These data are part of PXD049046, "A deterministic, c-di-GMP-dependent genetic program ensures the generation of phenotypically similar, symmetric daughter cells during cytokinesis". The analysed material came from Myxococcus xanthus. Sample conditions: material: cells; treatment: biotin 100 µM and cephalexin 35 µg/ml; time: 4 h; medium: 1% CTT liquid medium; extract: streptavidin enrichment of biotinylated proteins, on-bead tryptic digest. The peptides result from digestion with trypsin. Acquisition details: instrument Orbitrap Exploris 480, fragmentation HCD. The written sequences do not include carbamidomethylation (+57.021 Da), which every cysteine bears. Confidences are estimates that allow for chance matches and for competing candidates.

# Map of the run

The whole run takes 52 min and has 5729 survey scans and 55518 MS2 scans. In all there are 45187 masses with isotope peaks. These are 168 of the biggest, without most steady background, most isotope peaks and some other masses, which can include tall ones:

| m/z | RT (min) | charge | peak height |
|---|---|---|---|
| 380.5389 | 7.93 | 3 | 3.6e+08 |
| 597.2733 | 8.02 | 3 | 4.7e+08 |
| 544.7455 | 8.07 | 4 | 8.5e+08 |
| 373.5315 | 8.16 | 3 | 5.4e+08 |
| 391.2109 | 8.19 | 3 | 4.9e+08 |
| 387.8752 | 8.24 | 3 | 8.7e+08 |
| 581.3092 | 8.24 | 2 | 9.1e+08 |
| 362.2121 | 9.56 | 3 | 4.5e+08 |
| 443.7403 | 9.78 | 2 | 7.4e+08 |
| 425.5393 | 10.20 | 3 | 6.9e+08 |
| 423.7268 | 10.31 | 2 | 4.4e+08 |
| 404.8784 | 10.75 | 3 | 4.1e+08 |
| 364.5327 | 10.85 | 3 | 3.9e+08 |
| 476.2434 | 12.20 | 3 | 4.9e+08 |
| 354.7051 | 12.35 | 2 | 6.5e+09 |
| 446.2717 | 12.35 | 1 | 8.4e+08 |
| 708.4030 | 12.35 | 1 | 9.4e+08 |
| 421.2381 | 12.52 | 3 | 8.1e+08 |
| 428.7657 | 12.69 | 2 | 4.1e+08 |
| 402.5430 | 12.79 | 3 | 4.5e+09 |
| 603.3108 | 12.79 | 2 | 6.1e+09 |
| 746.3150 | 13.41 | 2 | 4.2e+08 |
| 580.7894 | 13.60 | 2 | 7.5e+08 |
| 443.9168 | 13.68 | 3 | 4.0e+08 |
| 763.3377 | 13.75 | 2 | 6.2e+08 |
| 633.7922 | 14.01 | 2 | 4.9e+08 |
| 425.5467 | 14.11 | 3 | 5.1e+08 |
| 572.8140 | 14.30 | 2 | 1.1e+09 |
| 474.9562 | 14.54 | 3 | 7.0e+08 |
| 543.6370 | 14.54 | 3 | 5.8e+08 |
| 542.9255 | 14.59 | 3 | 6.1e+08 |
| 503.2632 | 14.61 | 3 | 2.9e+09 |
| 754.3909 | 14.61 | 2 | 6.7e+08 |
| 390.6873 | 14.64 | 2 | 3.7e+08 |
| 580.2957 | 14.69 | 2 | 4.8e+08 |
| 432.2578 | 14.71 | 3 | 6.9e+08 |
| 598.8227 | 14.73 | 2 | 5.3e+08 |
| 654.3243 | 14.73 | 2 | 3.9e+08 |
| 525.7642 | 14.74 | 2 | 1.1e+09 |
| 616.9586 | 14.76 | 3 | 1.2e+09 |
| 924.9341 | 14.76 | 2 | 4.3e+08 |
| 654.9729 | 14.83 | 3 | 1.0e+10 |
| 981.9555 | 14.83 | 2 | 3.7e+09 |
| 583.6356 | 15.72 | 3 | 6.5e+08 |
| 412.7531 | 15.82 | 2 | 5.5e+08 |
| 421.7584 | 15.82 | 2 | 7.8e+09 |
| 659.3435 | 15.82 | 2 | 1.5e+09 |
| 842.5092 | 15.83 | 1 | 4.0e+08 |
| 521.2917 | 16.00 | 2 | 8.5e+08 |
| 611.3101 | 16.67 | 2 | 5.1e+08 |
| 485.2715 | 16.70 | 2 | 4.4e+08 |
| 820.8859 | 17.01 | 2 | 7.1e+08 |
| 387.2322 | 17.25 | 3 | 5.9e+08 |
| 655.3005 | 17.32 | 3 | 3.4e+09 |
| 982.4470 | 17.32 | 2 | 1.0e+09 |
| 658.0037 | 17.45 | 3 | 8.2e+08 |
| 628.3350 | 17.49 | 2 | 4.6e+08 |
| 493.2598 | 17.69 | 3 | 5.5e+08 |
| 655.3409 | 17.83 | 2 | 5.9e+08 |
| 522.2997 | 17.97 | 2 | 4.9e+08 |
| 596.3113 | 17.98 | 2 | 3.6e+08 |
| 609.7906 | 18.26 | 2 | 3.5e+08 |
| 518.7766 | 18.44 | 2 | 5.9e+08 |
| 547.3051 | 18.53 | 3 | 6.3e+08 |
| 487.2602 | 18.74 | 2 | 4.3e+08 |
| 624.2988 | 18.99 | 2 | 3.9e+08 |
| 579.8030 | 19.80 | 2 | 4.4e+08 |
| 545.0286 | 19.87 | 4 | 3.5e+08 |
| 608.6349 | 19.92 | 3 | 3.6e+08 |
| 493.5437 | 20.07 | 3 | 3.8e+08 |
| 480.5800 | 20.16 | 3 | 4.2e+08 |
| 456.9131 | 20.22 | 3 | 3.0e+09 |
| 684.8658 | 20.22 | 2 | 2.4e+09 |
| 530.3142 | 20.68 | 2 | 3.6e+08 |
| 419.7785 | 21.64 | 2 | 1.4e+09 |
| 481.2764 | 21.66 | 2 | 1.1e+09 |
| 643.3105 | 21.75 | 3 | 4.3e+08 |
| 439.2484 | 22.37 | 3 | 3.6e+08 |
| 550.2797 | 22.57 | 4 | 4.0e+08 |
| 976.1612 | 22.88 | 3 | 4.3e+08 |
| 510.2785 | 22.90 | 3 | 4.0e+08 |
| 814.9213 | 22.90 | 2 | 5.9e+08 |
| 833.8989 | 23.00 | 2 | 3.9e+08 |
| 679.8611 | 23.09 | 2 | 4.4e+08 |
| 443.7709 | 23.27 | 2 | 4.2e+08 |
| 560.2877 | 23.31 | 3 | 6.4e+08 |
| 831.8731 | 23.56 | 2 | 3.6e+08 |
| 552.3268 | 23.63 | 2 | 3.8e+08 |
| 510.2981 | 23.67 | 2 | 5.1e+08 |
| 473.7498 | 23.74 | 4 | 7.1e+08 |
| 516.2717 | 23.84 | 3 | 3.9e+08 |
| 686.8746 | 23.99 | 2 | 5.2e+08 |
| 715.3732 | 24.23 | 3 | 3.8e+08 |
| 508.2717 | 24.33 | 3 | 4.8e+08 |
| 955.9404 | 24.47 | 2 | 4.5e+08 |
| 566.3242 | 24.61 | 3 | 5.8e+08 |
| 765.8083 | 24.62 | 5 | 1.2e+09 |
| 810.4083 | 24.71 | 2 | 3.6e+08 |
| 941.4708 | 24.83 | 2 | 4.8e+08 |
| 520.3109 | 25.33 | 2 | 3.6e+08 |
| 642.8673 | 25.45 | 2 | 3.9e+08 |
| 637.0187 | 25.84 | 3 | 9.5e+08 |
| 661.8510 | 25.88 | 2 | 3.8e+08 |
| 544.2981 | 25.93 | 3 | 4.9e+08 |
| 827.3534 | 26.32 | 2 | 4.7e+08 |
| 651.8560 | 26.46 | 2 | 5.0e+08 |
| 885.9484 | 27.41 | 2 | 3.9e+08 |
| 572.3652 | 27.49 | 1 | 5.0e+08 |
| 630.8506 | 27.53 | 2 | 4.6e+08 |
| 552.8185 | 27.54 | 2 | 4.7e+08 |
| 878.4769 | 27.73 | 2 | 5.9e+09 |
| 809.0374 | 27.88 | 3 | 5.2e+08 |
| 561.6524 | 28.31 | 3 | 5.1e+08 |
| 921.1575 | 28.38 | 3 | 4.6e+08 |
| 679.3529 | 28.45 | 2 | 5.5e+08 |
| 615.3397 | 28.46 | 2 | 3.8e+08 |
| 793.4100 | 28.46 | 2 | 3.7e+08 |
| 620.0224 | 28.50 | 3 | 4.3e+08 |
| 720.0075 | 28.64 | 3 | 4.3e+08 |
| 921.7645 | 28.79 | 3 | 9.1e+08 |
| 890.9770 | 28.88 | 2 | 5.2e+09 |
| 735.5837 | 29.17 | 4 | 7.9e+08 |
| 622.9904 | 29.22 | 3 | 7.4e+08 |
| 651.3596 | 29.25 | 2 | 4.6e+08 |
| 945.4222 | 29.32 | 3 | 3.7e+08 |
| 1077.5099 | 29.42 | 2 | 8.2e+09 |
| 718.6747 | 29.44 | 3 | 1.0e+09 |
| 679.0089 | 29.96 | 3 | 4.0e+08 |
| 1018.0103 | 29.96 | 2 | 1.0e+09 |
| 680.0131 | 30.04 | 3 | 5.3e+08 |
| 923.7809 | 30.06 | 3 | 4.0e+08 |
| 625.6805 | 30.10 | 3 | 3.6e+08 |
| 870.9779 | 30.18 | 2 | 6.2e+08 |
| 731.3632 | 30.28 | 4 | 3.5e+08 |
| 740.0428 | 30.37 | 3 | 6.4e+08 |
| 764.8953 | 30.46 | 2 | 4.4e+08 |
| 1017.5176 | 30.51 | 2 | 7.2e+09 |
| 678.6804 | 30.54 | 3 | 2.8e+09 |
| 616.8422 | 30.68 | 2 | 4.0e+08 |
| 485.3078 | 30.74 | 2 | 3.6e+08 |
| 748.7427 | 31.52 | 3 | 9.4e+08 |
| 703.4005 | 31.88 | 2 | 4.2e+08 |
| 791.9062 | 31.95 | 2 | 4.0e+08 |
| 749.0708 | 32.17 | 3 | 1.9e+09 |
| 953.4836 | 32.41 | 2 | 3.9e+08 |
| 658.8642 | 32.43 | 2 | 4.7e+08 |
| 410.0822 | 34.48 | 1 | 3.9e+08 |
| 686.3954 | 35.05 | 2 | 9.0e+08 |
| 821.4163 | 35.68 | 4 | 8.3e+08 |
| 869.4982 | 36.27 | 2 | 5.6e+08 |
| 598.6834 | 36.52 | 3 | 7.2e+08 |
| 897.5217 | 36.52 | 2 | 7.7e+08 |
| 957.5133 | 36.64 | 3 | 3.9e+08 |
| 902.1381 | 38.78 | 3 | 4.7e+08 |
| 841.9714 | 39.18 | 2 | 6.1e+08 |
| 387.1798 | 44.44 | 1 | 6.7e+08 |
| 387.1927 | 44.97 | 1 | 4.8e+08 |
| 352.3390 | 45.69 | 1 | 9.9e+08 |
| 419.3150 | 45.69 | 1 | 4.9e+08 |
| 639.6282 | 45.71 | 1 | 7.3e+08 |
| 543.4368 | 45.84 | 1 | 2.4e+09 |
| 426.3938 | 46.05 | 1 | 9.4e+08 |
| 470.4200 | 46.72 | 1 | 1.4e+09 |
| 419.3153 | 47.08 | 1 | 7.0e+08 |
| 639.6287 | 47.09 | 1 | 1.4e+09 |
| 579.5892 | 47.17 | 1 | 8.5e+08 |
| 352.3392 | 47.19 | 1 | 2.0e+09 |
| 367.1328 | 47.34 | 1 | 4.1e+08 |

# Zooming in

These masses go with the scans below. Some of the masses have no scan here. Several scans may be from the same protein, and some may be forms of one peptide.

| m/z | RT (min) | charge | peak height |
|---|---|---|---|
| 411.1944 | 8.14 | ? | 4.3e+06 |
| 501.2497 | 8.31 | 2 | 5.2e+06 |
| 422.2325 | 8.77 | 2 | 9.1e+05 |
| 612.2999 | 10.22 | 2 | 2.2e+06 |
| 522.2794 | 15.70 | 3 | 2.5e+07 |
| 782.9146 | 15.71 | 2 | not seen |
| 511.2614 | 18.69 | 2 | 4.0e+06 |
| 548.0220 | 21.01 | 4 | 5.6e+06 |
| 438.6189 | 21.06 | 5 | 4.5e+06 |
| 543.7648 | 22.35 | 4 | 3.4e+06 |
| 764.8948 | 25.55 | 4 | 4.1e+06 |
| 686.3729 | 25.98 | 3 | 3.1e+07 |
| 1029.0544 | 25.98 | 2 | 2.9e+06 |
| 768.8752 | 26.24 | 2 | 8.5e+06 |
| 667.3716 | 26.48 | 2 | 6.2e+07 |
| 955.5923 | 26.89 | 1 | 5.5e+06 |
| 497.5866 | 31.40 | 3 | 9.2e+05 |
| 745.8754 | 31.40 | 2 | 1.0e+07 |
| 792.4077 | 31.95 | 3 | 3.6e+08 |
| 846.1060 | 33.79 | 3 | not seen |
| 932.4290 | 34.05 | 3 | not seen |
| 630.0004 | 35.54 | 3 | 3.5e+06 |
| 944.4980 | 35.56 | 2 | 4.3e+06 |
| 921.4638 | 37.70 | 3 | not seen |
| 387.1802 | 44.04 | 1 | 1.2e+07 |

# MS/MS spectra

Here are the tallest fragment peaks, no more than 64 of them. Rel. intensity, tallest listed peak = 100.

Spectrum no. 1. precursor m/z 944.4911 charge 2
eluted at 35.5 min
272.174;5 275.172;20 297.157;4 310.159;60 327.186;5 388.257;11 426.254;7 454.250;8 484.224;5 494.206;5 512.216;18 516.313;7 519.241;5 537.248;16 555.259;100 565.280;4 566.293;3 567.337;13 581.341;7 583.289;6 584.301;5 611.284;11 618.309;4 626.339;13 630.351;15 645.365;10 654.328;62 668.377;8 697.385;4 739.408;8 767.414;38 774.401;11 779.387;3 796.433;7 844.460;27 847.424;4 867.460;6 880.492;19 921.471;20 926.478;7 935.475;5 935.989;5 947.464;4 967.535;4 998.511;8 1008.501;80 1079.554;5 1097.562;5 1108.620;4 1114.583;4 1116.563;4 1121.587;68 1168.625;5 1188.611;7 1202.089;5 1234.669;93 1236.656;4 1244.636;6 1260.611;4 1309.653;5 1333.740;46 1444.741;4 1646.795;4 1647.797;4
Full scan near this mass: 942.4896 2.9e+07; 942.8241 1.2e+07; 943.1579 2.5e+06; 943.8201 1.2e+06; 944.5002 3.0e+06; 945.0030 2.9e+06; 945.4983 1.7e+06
Interpreted peaks: y3 (275.172), y4 (388.257), y5 (516.313), y6 (645.365), y7 (774.401), y8 (921.471), y9 (1008.501), y10 (1121.587), y11 (1234.669), y12 (1333.740), y13++ (844.460), b3 (555.259), b4 (654.328), b5 (767.414), b6 (880.492), b7 (967.535), b3-H2O (537.248), b8-NH3 (1097.562), a4 (626.339), precursor-NH3++ (935.989), int(K(bio)V-CO) (426.254), int(K(bio)V) (454.250), int(EK(bio)) (484.224), int(EK(bio)V-H2O) (565.280), int(K(bio)VI) (567.337), int(EK(bio)V) (583.289)
Best match: AEK(bio)VIISFEEQLAGK (90%)
Protein: Uncharacterized protein (HNV28_34620, A0A7Y4IR03)

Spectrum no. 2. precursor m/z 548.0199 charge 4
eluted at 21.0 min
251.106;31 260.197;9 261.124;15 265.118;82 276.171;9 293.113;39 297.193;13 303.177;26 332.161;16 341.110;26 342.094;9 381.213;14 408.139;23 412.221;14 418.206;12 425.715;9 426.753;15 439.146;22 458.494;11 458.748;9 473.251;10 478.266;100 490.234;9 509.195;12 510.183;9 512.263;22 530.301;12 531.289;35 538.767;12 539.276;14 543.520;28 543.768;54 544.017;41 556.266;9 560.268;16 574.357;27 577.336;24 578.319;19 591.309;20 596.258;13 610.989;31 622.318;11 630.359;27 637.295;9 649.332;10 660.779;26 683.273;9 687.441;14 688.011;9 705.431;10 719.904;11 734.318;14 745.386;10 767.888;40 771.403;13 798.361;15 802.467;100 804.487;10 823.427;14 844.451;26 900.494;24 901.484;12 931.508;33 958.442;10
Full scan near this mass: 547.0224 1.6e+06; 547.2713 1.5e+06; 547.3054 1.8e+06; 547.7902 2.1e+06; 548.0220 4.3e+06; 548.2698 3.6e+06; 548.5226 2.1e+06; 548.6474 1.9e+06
Interpreted peaks: y3 (381.213), y4 (478.266), y5 (577.336), y6 (705.431), y7++ (426.753), y10++ (622.318), y13++ (767.888), y13+++ (512.263), y16+++ (610.989), y16++++ (458.494), y17+++ (649.332), y14-NH3++ (823.427), b3-H2O (341.110), b3-NH3 (342.094), b4-NH3 (439.146), b5-H2O (509.195), b5-NH3 (510.183), b6-H2O (637.295), b11-NH3++ (596.258), b12-NH3++ (660.779), b13-NH3++ (734.318), b14-NH3++ (798.361), precursor-H2O++++ (543.520), precursor-NH3++++ (543.768), int(PAK) (297.193), int(PYA) (332.161), int(DPAK) (412.221), y16++++ iso1 (458.748), precursor-NH3++++ iso1 (544.017)
Best match: QDDPAKPGHFDEFKVPYAK (99%)
Protein: succinate dehydrogenase (sdhB, Q1D6J0)
Probably mixed in: YEDISQVLK (2+, m/z 547.79): y2 (260.197), b2 (293.113), b3 (408.139), y5 (574.357), y6 (687.441), y7 (802.467), y8 (931.508)

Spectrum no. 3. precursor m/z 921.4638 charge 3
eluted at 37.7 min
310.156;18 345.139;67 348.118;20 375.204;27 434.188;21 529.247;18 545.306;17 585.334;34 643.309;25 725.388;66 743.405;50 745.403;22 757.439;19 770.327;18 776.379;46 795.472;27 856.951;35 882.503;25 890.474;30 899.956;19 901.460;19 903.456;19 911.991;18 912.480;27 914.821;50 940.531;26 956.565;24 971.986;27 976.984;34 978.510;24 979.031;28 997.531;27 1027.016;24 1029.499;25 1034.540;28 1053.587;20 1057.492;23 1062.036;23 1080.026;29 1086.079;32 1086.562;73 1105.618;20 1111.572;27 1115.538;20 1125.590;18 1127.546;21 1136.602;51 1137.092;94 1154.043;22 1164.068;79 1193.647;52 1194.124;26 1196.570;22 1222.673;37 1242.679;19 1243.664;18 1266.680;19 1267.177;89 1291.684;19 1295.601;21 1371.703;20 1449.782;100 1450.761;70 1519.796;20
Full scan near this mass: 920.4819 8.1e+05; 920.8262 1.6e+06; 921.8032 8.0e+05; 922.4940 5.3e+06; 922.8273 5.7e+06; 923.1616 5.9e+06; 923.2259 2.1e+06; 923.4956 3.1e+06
Interpreted peaks: y5 (585.334), y7 (795.472), y8 (882.503), y9 (997.531), y10 (1125.590), y13 (1449.782), y13++ (725.388), y20++ (1111.572), b6++ (434.188), b10-H2O (1295.601)
Best match: EGK(bio)DNPFLSVPNLQDSPIPEALR (35%)
Protein: Protein phosphatase (BHS09_26880, A0A4Y6B9V7), if the peptide is right

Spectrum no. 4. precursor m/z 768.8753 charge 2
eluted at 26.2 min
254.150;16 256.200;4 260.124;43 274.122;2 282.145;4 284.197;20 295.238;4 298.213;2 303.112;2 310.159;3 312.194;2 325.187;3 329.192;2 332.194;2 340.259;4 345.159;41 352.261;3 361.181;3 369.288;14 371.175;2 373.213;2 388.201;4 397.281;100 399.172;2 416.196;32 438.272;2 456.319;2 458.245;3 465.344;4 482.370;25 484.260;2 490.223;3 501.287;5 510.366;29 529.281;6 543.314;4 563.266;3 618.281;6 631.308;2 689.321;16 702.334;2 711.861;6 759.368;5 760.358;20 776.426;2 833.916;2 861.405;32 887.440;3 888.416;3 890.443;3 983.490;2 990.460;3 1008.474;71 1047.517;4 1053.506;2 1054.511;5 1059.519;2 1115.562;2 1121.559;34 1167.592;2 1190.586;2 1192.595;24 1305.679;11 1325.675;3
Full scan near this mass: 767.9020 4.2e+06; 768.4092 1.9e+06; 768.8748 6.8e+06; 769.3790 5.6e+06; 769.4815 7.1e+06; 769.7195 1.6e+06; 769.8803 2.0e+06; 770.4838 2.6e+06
Interpreted peaks: y3 (361.181), y4 (490.223), y5 (618.281), y6 (689.321), y7 (760.358), y8 (861.405), y9 (1008.474), y10 (1121.559), y11 (1192.595), y12 (1305.679), b3 (345.159), b4 (416.196), b5 (529.281), y9-H2O (990.460), a4 (388.201), a5 (501.287), int(CL) (274.122), int(LAI) (298.213), int(AIF) (332.194), int(CLAI) (458.245)
Best match: ACLAIFTAAQEDAR (99%)
Protein: Protein phosphatase (BHS09_26880, A0A4Y6B9V7)

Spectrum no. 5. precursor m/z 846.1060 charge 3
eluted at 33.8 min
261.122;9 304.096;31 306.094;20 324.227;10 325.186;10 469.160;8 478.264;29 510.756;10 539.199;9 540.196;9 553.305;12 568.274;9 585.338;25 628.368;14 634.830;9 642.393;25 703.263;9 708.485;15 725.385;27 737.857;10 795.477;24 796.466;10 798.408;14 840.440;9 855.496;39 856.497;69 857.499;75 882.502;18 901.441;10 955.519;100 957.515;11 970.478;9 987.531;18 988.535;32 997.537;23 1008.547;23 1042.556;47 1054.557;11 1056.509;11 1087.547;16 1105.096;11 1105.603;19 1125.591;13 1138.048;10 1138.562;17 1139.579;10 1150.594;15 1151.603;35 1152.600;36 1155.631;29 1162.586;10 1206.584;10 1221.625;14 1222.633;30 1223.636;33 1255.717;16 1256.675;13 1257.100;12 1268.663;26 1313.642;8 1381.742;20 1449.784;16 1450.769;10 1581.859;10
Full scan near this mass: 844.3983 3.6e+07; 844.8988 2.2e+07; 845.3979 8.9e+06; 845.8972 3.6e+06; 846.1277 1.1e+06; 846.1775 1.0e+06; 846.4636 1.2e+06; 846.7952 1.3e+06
Interpreted peaks: y5 (585.338), y7 (795.477), y8 (882.502), y9 (997.537), y10 (1125.591), y13 (1449.784), y13++ (725.385), b8 (901.441), b10 (1087.547), y18-NH3++ (988.535), b9-H2O (970.478), precursor-NH3+++ (840.440), precursor++ (1268.663)
Best match: EGKDNPFLSVPNLQDSPIPEALR (90%)
Protein: Protein phosphatase (BHS09_26880, A0A4Y6B9V7)

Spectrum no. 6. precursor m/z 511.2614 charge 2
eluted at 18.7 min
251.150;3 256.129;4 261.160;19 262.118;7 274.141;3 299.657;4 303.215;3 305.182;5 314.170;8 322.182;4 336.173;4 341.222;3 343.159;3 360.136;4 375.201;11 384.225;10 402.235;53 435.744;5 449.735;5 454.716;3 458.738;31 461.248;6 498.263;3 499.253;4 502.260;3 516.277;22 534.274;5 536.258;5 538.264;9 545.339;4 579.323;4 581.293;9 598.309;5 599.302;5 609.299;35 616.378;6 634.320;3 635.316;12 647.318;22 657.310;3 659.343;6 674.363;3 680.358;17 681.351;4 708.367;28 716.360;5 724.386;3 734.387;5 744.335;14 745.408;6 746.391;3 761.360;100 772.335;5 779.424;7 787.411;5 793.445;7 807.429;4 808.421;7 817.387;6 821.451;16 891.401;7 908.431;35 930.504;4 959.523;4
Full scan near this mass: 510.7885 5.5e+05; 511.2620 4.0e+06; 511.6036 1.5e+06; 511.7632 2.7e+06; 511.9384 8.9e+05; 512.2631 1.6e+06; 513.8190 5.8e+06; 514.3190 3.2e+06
Interpreted peaks: y3 (305.182), y4 (402.235), y5 (516.277), y6 (647.318), y7 (761.360), y8 (908.431), y8++ (454.716), b2 (261.160), b3 (375.201), y4-H2O (384.225), y5-H2O (498.263), y5-NH3 (499.253), y7-NH3 (744.335), y8-NH3 (891.401), precursor-H2O++ (502.260), int(PTG) (256.129), int(FN) (262.118), int(NMN) (360.136)
Best match: LFNMNPTGK (99%)
Protein: succinate dehydrogenase (sdhB, Q1D6J0)
Probably mixed in: AEIVASFER (2+, m/z 511.27): b3 (314.170), y4 (538.264), y5 (609.299), y6 (708.367), y7 (821.451)

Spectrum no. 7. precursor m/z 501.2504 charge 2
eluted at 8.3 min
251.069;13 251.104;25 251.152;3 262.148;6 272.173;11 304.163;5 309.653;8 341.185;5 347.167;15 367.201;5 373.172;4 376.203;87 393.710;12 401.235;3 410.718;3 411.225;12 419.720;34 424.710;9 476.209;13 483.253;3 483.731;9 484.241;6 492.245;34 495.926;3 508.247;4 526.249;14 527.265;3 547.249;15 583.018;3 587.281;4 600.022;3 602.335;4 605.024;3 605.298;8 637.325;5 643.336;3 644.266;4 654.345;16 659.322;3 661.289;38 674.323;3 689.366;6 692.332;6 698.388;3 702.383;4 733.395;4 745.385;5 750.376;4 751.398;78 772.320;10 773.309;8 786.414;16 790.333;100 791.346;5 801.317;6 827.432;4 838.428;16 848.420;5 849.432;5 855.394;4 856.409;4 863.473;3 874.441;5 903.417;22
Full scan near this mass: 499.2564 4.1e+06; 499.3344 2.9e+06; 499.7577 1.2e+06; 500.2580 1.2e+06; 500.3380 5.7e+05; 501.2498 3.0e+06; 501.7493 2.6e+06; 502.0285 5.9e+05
Interpreted peaks: y3 (411.225), y4 (526.249), y5 (654.345), y6 (751.398), y6++ (376.203), y7 (838.428), y7++ (419.720), b2 (251.104), b6 (692.332), b7 (855.394), y4-H2O (508.247), y5-NH3 (637.325), y6-H2O (733.395), y6-H2O++ (367.201), y7-H2O++ (410.718), b6-H2O (674.323), precursor-H2O++ (492.245), int(PKD) (341.185), int(PKDTY) (605.298)
Best match: YSPKDTYK (99%)
Protein: Uncharacterized protein (HNV28_34620, A0A7Y4IR03)

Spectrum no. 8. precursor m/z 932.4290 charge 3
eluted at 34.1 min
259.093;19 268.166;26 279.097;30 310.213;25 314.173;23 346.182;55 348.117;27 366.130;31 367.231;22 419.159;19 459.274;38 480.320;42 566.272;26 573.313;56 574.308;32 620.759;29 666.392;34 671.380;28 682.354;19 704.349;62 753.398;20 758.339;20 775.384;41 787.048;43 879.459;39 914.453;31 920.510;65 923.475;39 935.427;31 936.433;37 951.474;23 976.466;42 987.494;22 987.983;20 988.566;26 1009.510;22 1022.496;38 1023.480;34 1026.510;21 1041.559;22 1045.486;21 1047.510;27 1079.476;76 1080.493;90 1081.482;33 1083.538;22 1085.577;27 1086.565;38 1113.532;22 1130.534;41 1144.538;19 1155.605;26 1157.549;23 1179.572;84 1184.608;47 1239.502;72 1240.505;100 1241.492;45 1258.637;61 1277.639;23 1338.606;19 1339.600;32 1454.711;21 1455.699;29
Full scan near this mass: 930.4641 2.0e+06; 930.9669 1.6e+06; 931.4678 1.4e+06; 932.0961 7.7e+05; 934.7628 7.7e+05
Interpreted peaks: y3 (346.182), y4 (459.274), y5 (573.313), y6 (704.349), y7 (775.384), y8 (935.427), y10 (1079.476), y11 (1239.502), b3 (268.166), b4 (367.231), b5 (480.320), b6 (666.392), b10 (1083.538), b13 (1454.711), y24-NH3++ (1338.606), int(PVI) (310.213), int(PVIWDA) (682.354), y8 iso1 (936.433), y11 iso1 (1240.505)
Best match: VAPVIWDAACLEEVCGSCAMNINGR as its M+3 isotope (99%)
Protein: succinate dehydrogenase (sdhB, Q1D6J0)

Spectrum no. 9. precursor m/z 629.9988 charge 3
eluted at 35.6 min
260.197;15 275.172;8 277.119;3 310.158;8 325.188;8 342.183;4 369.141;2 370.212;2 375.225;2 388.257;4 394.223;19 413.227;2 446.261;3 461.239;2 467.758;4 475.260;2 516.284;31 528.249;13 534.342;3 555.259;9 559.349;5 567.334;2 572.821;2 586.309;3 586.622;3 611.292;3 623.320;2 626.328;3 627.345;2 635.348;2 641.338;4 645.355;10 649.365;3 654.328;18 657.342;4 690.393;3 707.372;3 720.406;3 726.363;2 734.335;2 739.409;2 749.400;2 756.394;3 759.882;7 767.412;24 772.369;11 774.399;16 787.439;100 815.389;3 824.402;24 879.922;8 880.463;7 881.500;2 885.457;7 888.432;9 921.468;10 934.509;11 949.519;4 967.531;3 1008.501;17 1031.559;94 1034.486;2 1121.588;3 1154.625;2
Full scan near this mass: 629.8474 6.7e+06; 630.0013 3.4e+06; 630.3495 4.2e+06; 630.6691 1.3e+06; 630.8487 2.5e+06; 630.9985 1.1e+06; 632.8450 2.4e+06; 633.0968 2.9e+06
The same neutral mass as scan 1, at another charge and at about the same time. The peaks in common include that scan's b7, y3, y4, y6, y7, y8, y9 and y10.
Interpreted peaks: y3 (275.172), y4 (388.257), y6 (645.355), y7 (774.399), y8 (921.468), y8++ (461.239), y9 (1008.501), y10 (1121.588), b3 (555.259), b4 (654.328), b5 (767.412), b7 (967.531), y6-H2O (627.345), y7-H2O (756.394), b5-H2O (749.400), b7-H2O (949.519), b7-H2O++ (475.260), int(QLAG) (370.212), int(K(bio)VI) (567.334)
Best match: AEK(bio)VIISFEEQLAGK (90%)
Protein: Uncharacterized protein (HNV28_34620, A0A7Y4IR03)

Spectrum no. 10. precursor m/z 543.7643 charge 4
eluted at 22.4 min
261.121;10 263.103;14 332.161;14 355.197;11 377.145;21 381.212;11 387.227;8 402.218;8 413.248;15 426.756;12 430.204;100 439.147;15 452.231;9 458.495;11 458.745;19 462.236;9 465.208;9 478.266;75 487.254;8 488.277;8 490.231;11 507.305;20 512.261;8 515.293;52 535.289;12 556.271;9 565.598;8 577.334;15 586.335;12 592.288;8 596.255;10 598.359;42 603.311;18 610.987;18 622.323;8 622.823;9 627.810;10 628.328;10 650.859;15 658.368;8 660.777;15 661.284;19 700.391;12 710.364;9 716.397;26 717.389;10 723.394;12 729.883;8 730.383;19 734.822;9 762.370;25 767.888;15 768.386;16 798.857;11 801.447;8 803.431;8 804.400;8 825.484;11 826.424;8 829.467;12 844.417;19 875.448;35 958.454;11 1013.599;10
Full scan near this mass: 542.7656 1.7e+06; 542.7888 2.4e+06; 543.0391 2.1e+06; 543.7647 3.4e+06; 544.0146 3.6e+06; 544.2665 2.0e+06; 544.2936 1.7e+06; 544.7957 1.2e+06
Compared with scan 2, this peptide measures about 17.02 Da lighter. Recurring here: scan 2's y4, y5, y7++, y10++, y13++, y13+++, y16+++ and y16++++.
Interpreted peaks: y3 (381.212), y4 (478.266), y5 (577.334), y7++ (426.756), y10++ (622.323), y13++ (767.888), y13+++ (512.261), y16+++ (610.987), y16++++ (458.495), y17++++ (487.254), b4 (439.147), b9++ (465.208), b11++ (596.255), b12++ (660.777), b15+++ (565.598), y12-H2O++ (710.364), int(PYA) (332.161), y16++++ iso1 (458.745), y10++ iso1 (622.823), b12++ iso1 (661.284), y13++ iso1 (768.386)
Best match: (pyro)-QDDPAKPGHFDEFKVPYAK (99%)
Protein: succinate dehydrogenase (sdhB, Q1D6J0)

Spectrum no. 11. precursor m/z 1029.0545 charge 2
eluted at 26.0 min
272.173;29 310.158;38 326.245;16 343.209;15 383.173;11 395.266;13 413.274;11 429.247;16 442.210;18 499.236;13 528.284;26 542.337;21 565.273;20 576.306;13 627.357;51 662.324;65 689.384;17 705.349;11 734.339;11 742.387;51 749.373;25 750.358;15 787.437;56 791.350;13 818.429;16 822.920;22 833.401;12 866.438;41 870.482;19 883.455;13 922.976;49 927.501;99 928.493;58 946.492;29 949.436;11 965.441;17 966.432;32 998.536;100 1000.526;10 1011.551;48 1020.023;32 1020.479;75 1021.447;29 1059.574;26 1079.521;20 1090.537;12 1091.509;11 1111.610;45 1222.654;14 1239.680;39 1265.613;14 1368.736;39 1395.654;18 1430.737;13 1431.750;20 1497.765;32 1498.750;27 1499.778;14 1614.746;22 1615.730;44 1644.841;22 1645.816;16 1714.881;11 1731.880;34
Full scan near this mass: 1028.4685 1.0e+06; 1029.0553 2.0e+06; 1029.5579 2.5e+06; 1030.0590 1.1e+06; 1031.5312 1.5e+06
Interpreted peaks: y2 (272.173), y3 (343.209), y5 (528.284), y6 (627.357), y7 (742.387), y8 (870.482), y9 (927.501), y10 (998.536), y11 (1111.610), y12 (1239.680), y13 (1368.736), y14 (1497.765), y14++ (749.373), y15 (1644.841), y15++ (822.920), y16 (1731.880), y16++ (866.438), y17++ (922.976), b3 (326.245), b4 (413.274), b6 (689.384), b7 (818.429), b8 (946.492), b9 (1059.574), b13 (1430.737), b16 (1714.881), y12-NH3 (1222.654), b4-H2O (395.266), b5-H2O (542.337), b8-H2O (928.493), b13 iso1 (1431.750)
Best match: VIISFEEQLAGKDVANAPR (99%)
Protein: Uncharacterized protein (HNV28_34620, A0A7Y4IR03)

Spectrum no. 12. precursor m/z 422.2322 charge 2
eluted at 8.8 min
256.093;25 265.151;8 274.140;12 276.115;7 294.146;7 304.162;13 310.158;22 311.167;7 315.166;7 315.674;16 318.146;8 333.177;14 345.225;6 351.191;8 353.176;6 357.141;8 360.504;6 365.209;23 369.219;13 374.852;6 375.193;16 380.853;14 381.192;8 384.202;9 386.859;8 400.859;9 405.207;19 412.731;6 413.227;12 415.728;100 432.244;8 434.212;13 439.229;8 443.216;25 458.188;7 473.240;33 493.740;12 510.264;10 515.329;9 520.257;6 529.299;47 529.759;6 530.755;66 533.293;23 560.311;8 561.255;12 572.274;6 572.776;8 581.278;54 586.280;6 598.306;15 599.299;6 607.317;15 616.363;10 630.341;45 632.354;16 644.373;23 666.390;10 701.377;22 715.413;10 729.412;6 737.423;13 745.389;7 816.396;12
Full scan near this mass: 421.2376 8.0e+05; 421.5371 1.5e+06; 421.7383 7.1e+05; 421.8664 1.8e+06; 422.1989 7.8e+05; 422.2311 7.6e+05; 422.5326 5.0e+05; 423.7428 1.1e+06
Interpreted peaks: y3 (333.177), y4 (432.244), y5 (533.293), y6 (632.354), y7 (729.412), y7++ (365.209), b3 (311.167), y3-H2O (315.166), b3-NH3 (294.146), precursor-H2O++ (413.227)
Best match: NPVTVEGK (90%)
Protein: succinate dehydrogenase (sdhB, Q1D6J0)

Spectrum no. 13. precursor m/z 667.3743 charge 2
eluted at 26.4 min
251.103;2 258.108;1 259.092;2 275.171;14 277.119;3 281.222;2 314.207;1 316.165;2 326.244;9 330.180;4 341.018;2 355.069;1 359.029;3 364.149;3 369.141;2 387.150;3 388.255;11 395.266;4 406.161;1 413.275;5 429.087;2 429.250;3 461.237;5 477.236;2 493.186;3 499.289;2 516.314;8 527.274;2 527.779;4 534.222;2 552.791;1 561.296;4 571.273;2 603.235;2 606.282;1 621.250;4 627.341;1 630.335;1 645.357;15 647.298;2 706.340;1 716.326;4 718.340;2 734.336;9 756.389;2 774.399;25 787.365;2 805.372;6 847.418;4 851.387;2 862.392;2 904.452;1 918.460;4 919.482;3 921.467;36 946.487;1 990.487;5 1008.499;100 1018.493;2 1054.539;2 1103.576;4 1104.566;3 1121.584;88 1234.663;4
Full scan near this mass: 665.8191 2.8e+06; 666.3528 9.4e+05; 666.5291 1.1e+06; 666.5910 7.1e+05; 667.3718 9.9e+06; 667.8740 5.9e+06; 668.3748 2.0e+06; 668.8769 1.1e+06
Compared with scan 11, the neutral mass is about 723.36 Da lighter. The peaks in common include scan 11's b3, b4 and b8. Shifted by that mass: that scan's y10 to 275.171 (y3 here), y11 to 388.255 (y4 here), y12 to 516.314 (y5 here), y14 to 774.399 (y7 here), y15 to 921.467 (y8 here).
Interpreted peaks: y3 (275.171), y4 (388.255), y5 (516.314), y6 (645.357), y7 (774.399), y8 (921.467), y8++ (461.237), y9 (1008.499), y10 (1121.584), y10++ (561.296), y11 (1234.663), b3 (326.244), b4 (413.275), b8 (946.487), y5-NH3 (499.289), y6-H2O (627.341), y7-H2O (756.389), y9-H2O (990.487), y10-H2O (1103.576), y10-NH3 (1104.566), b4-H2O (395.266), int(EQ) (258.108), int(EE) (259.092), int(FE) (277.119), int(IIS) (314.207), int(SFE) (364.149), int(EEQ-H2O) (369.141), int(EEQ) (387.150), int(FEE) (406.161), int(ISFE) (477.236), int(FEEQ) (534.222)
Best match: VIISFEEQLAGK (99%)
Protein: Uncharacterized protein (HNV28_34620, A0A7Y4IR03)

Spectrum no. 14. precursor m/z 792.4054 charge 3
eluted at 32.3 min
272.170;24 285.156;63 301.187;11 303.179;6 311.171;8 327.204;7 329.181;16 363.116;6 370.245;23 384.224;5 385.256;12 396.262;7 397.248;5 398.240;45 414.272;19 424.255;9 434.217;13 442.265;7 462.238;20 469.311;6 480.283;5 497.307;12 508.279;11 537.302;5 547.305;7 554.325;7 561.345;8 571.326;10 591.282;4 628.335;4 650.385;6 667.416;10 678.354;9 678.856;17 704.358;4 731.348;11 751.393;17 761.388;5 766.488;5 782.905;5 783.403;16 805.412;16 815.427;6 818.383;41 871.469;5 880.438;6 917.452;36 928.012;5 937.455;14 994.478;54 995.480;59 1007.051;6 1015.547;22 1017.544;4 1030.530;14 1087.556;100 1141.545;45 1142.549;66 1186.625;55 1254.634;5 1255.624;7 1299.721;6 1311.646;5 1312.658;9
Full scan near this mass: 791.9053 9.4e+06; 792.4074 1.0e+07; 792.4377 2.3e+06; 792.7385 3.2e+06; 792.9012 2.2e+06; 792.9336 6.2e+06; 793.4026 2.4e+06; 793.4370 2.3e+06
Interpreted peaks: y4 (462.238), y5 (591.282), y6 (704.358), y7 (805.412), y9 (1015.547), y9++ (508.279), y15++ (871.469), y16++ (928.012), y18++ (1007.051), b3 (363.116), y11-H2O (1254.634), y11-NH3 (1255.624)
Best match: MACSALIDKLEQPITLEPMSK (90%)
Protein: succinate dehydrogenase (sdhB, Q1D6J0)
Probably mixed in: AVNIVGLVSCADLPR (2+, m/z 792.43): y2 (272.170), b3 (285.156), y3 (385.256), b4 (398.240), b5 (497.307), b7 (667.416), y6 (731.348), y7 (818.383), y8 (917.452), y9 (1030.530), y10 (1087.556), y11 (1186.625)

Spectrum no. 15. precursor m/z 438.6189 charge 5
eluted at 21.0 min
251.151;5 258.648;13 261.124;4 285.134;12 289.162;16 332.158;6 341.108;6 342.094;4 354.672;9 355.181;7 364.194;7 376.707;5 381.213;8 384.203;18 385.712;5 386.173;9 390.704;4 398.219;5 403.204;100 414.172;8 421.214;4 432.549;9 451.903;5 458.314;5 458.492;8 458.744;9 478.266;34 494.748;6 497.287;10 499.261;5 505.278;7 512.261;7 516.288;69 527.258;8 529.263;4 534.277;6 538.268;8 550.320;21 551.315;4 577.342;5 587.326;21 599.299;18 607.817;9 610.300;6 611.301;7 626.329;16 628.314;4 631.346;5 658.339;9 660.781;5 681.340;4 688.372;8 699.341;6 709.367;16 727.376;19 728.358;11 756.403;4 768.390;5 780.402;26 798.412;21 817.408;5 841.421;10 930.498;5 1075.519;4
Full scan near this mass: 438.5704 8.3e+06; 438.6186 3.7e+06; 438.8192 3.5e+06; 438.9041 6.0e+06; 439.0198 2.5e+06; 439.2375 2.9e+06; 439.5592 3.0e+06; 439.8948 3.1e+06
Same neutral mass as scan 2, in a different charge state and at about the same time. Shared peaks include scan 2's y3, y4, y5 and y13+++.
Interpreted peaks: y3 (381.213), y4 (478.266), y5 (577.342), y13+++ (512.261), b3-H2O (341.108), b3-NH3 (342.094), b12-NH3++ (660.781)
Best match: QDDPAKPGHFDEFKVPYAK (60%)
Protein: succinate dehydrogenase (sdhB, Q1D6J0), if the peptide is right
Probably mixed in: VFHIETALNNR (3+, m/z 438.57): y2 (289.162), b3 (384.203), y3 (403.204), b4 (497.287), y4 (516.288), y5 (587.326), b5 (626.329), y6 (688.372), b6 (727.376), b7 (798.412), y8 (930.498)

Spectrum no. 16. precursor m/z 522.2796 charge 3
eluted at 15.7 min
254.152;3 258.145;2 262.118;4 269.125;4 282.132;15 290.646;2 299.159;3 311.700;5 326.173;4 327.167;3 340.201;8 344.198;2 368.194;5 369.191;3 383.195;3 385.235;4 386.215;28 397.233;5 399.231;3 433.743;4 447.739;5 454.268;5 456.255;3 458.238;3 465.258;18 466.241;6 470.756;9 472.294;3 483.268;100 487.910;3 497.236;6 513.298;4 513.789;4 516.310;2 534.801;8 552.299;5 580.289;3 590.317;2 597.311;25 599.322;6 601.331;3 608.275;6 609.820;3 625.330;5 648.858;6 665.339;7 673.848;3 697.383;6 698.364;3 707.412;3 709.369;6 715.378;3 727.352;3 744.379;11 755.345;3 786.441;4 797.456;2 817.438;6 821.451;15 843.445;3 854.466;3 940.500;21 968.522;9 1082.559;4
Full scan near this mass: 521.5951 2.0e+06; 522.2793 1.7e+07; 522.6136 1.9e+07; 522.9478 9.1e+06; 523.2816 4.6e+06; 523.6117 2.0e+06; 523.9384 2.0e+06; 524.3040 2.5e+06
Interpreted peaks: y3 (386.215), y4 (483.268), y5 (597.311), y5++ (299.159), y6 (744.379), y7 (843.445), y8 (940.500), y8++ (470.756), y9++ (534.801), y10++ (599.322), y11++ (648.858), y12++ (697.383), b4 (269.125), b5 (368.194), b6 (497.236), b7 (625.330), b9 (821.451), b10 (968.522), b11 (1082.559), b12++ (590.317), y3-NH3 (369.191), y4-H2O (465.258), y4-NH3 (466.241), y5-NH3 (580.289), y5-NH3++ (290.646), y6-NH3 (727.352), int(GPV) (254.152), int(EK) (258.145), int(FN) (262.118), int(PVE) (326.173), int(PVF) (344.198), int(GPVE) (383.195), int(PVEK) (454.268), int(PVFN) (458.238), int(KPVF) (472.294)
Best match: GGGPVEKPVFNPPNR (99%)
Protein: Uncharacterized protein (HNV28_34620, A0A7Y4IR03)

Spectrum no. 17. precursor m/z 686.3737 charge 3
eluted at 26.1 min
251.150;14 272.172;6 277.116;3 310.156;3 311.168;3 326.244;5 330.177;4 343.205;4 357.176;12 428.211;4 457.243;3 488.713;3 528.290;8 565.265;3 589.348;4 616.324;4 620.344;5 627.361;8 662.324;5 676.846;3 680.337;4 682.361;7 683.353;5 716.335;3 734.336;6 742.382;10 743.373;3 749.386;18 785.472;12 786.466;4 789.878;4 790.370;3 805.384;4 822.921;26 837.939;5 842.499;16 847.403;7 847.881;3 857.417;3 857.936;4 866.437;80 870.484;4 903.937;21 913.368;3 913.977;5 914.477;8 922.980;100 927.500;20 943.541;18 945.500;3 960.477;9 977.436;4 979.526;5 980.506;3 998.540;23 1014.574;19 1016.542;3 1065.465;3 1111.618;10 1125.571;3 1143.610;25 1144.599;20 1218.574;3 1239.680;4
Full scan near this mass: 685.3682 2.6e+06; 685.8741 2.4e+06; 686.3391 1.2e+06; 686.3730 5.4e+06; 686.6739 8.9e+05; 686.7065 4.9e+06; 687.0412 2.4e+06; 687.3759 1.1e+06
Same neutral mass as scan 11, at another charge and at about the same time. Recurring here: scan 11's y9, y10, y11, y12, y14++, y15++, y16++ and y17++.
Interpreted peaks: y2 (272.172), y3 (343.205), y5 (528.290), y6 (627.361), y7 (742.382), y8 (870.484), y9 (927.500), y10 (998.540), y11 (1111.618), y12 (1239.680), y12++ (620.344), y14++ (749.386), y15++ (822.921), y16++ (866.437), y17++ (922.980), y18++ (979.526), b3 (326.244), y17-H2O++ (913.977), int(FE) (277.116), y17-H2O++ iso1 (914.477)
Best match: VIISFEEQLAGKDVANAPR (99%)
Protein: Uncharacterized protein (HNV28_34620, A0A7Y4IR03)

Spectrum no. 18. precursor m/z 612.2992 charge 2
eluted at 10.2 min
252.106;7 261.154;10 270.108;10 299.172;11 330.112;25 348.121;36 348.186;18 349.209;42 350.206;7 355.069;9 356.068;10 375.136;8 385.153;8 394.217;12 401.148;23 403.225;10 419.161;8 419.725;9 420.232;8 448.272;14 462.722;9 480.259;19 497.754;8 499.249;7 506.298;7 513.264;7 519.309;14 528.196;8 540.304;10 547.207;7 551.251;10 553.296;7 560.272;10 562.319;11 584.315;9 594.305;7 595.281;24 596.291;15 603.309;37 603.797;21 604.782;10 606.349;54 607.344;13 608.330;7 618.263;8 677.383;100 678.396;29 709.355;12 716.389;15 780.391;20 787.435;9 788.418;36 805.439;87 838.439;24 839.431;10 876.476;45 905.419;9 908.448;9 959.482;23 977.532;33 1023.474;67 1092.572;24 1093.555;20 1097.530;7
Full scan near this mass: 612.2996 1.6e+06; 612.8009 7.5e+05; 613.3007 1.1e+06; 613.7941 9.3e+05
Interpreted peaks: y3 (349.209), y4 (448.272), y5 (519.309), y6 (606.349), y7 (677.383), y8 (805.439), y8++ (403.225), y9 (876.476), y10 (977.532), y11 (1092.572), b3 (348.121), b4 (419.161), b6 (618.263), y8-H2O (787.435), y8-NH3 (788.418), y8-H2O++ (394.217), y10-H2O++ (480.259), b3-H2O (330.112), b4-H2O (401.148), precursor-NH3++ (603.797)
Best match: MDTAQASAVTTK (99%)
Protein: succinate dehydrogenase (sdhB, Q1D6J0)

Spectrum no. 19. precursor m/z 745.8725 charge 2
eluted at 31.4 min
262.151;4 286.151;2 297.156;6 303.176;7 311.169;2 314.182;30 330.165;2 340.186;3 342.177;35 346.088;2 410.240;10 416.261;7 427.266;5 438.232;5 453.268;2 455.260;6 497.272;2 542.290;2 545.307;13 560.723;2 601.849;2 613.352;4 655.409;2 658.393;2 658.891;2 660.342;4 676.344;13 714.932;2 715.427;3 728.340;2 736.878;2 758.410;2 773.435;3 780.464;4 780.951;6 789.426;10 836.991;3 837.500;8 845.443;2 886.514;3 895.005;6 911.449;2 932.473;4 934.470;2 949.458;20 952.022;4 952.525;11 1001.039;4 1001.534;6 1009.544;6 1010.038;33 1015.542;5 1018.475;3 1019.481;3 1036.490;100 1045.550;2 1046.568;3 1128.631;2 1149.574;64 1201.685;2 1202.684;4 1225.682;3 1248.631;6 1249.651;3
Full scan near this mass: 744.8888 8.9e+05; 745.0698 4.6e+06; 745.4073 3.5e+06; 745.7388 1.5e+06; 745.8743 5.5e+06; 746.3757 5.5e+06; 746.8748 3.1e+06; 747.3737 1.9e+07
Interpreted peaks: y2 (303.176), y3 (416.261), y4 (545.307), y5 (676.344), y6 (789.426), y7 (949.458), y8 (1036.490), y9 (1149.574), y10 (1248.631), b4 (342.177), b5 (455.260), b6 (542.290), y2-NH3 (286.151), y8-H2O (1018.475), b5-NH3 (438.232), a4 (314.182), a5 (427.266), y8-H2O iso1 (1019.481)
Best match: GANVISCLMEIQR (99%)
Protein: succinate dehydrogenase (sdhB, Q1D6J0)

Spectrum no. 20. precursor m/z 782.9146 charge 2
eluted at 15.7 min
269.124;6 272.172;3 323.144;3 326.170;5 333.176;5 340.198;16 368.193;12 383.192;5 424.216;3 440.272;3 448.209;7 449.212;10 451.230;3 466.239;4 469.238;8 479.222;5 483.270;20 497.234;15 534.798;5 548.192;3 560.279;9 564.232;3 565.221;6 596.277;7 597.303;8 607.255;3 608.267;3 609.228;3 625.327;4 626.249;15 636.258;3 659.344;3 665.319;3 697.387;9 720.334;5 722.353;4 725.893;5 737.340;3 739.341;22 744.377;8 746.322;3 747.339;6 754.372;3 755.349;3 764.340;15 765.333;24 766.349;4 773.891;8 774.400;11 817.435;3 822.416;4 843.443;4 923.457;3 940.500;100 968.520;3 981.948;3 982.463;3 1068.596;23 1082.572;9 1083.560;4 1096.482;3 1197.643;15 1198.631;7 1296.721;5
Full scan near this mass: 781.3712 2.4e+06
Same neutral mass as scan 16, in a different charge state and at about the same time. Recurring here: scan 16's b11, y4, y5, y6, y7, y8, y9++ and y12++.
Interpreted peaks: y4 (483.270), y5 (597.303), y6 (744.377), y7 (843.443), y8 (940.500), y9 (1068.596), y9++ (534.798), y10 (1197.643), y11 (1296.721), y12++ (697.387), y13++ (725.893), b4 (269.124), b5 (368.193), b6 (497.234), b7 (625.327), b10 (968.520), b11 (1082.572), y4-NH3 (466.239), y8-NH3 (923.457), b6-H2O (479.222), a5 (340.198), a6 (469.238), precursor-NH3++ (774.400), int(PVE) (326.170), int(GPVE) (383.192)
Best match: GGGPVEKPVFNPPNR (99%)
Protein: Uncharacterized protein (HNV28_34620, A0A7Y4IR03)

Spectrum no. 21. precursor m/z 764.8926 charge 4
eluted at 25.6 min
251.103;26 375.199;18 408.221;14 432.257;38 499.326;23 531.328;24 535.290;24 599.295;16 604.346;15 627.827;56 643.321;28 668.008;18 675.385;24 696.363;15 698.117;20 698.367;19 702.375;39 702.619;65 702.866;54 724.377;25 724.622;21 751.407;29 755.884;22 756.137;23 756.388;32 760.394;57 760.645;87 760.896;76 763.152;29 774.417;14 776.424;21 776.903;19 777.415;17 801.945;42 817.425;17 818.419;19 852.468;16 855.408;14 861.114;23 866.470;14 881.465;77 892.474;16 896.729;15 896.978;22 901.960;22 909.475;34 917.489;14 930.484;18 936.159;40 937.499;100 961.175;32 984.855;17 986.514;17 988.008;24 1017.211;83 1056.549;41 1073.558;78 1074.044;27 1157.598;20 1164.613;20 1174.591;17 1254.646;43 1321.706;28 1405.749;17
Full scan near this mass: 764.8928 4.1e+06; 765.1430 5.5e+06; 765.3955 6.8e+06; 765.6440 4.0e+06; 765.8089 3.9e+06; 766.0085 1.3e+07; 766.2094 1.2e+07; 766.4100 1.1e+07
Interpreted peaks: y4 (432.257), y5 (531.328), y7 (751.407), y8 (852.468), y9 (909.475), y10 (1056.549), y11 (1157.598), y12 (1254.646), y12++ (627.827), y13++ (696.363), y14++ (760.394), y16++ (866.470), y17++ (930.484), y18++ (988.008), y23+++ (861.114), y25+++ (936.159), y25++++ (702.375), b2 (251.103), b10++ (599.295), b15++ (901.960), y21-NH3++ (1174.591), b13-NH3++ (760.896), precursor-NH3++++ (760.645)
Best match: YSPKDTYKVDQVIQHPTFGTGYVSAVR (99%)
Protein: Uncharacterized protein (HNV28_34620, A0A7Y4IR03)
Probably mixed in: VAAPPPAATPAAPAPAAEKPVEKPGHQVTSPFVGTFYR (5+, m/z 765.81): b7 (604.346), y5 (643.321), b8 (675.385), y8 (986.514)

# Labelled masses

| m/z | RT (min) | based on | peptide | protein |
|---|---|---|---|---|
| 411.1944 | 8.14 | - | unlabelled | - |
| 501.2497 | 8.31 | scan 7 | YSPKDTYK | Uncharacterized protein (A0A7Y4IR03) |
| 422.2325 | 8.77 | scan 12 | NPVTVEGK | sdhB |
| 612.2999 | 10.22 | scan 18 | MDTAQASAVTTK | sdhB |
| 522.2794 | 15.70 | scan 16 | GGGPVEKPVFNPPNR | Uncharacterized protein (A0A7Y4IR03) |
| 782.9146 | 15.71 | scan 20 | GGGPVEKPVFNPPNR | Uncharacterized protein (A0A7Y4IR03) |
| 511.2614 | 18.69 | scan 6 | LFNMNPTGK | sdhB |
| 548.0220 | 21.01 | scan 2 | QDDPAKPGHFDEFKVPYAK | sdhB |
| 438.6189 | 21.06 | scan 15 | QDDPAKPGHFDEFKVPYAK (uncertain) | sdhB, if the peptide is right |
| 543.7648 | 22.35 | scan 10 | (pyro)-QDDPAKPGHFDEFKVPYAK | sdhB |
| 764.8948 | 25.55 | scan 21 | YSPKDTYKVDQVIQHPTFGTGYVSAVR | Uncharacterized protein (A0A7Y4IR03) |
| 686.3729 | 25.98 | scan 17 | VIISFEEQLAGKDVANAPR | Uncharacterized protein (A0A7Y4IR03) |
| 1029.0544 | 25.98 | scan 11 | VIISFEEQLAGKDVANAPR | Uncharacterized protein (A0A7Y4IR03) |
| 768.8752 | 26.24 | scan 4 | ACLAIFTAAQEDAR | Protein phosphatase (A0A4Y6B9V7) |
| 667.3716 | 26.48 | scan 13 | VIISFEEQLAGK | Uncharacterized protein (A0A7Y4IR03) |
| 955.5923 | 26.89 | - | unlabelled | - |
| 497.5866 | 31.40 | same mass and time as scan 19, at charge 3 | GANVISCLMEIQR | sdhB |
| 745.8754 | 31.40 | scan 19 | GANVISCLMEIQR | sdhB |
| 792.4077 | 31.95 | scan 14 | MACSALIDKLEQPITLEPMSK | sdhB |
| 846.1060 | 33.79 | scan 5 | EGKDNPFLSVPNLQDSPIPEALR | Protein phosphatase (A0A4Y6B9V7) |
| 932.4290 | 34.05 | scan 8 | VAPVIWDAACLEEVCGSCAMNINGR as its M+3 isotope | sdhB |
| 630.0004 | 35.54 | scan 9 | AEK(bio)VIISFEEQLAGK | Uncharacterized protein (A0A7Y4IR03) |
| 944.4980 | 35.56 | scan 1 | AEK(bio)VIISFEEQLAGK | Uncharacterized protein (A0A7Y4IR03) |
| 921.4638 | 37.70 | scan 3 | EGK(bio)DNPFLSVPNLQDSPIPEALR (only a guess) | Protein phosphatase (A0A4Y6B9V7), if the peptide is right |
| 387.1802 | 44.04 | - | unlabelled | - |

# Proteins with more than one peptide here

- Scans 1, 7, 9, 11, 13, 16, 17, 20 and 21: 6 peptides of Uncharacterized protein (HNV28_34620, A0A7Y4IR03). These scans cover residues 124-172 and 192-206 of its 238 residues.
- Scans 2, 6, 8, 10, 12, 14, 18 and 19: 7 peptides of succinate dehydrogenase (sdhB, Q1D6J0). These scans cover residues 1-12, 21-60, 62-86, 89-109 and 192-200 of its 269 residues. Scan 15 may belong here too.
- Scans 4 and 5: 2 peptides of Protein phosphatase (BHS09_26880, A0A4Y6B9V7). These scans cover residues 75-97 and 103-116 of its 265 residues. Scan 3 may belong here too.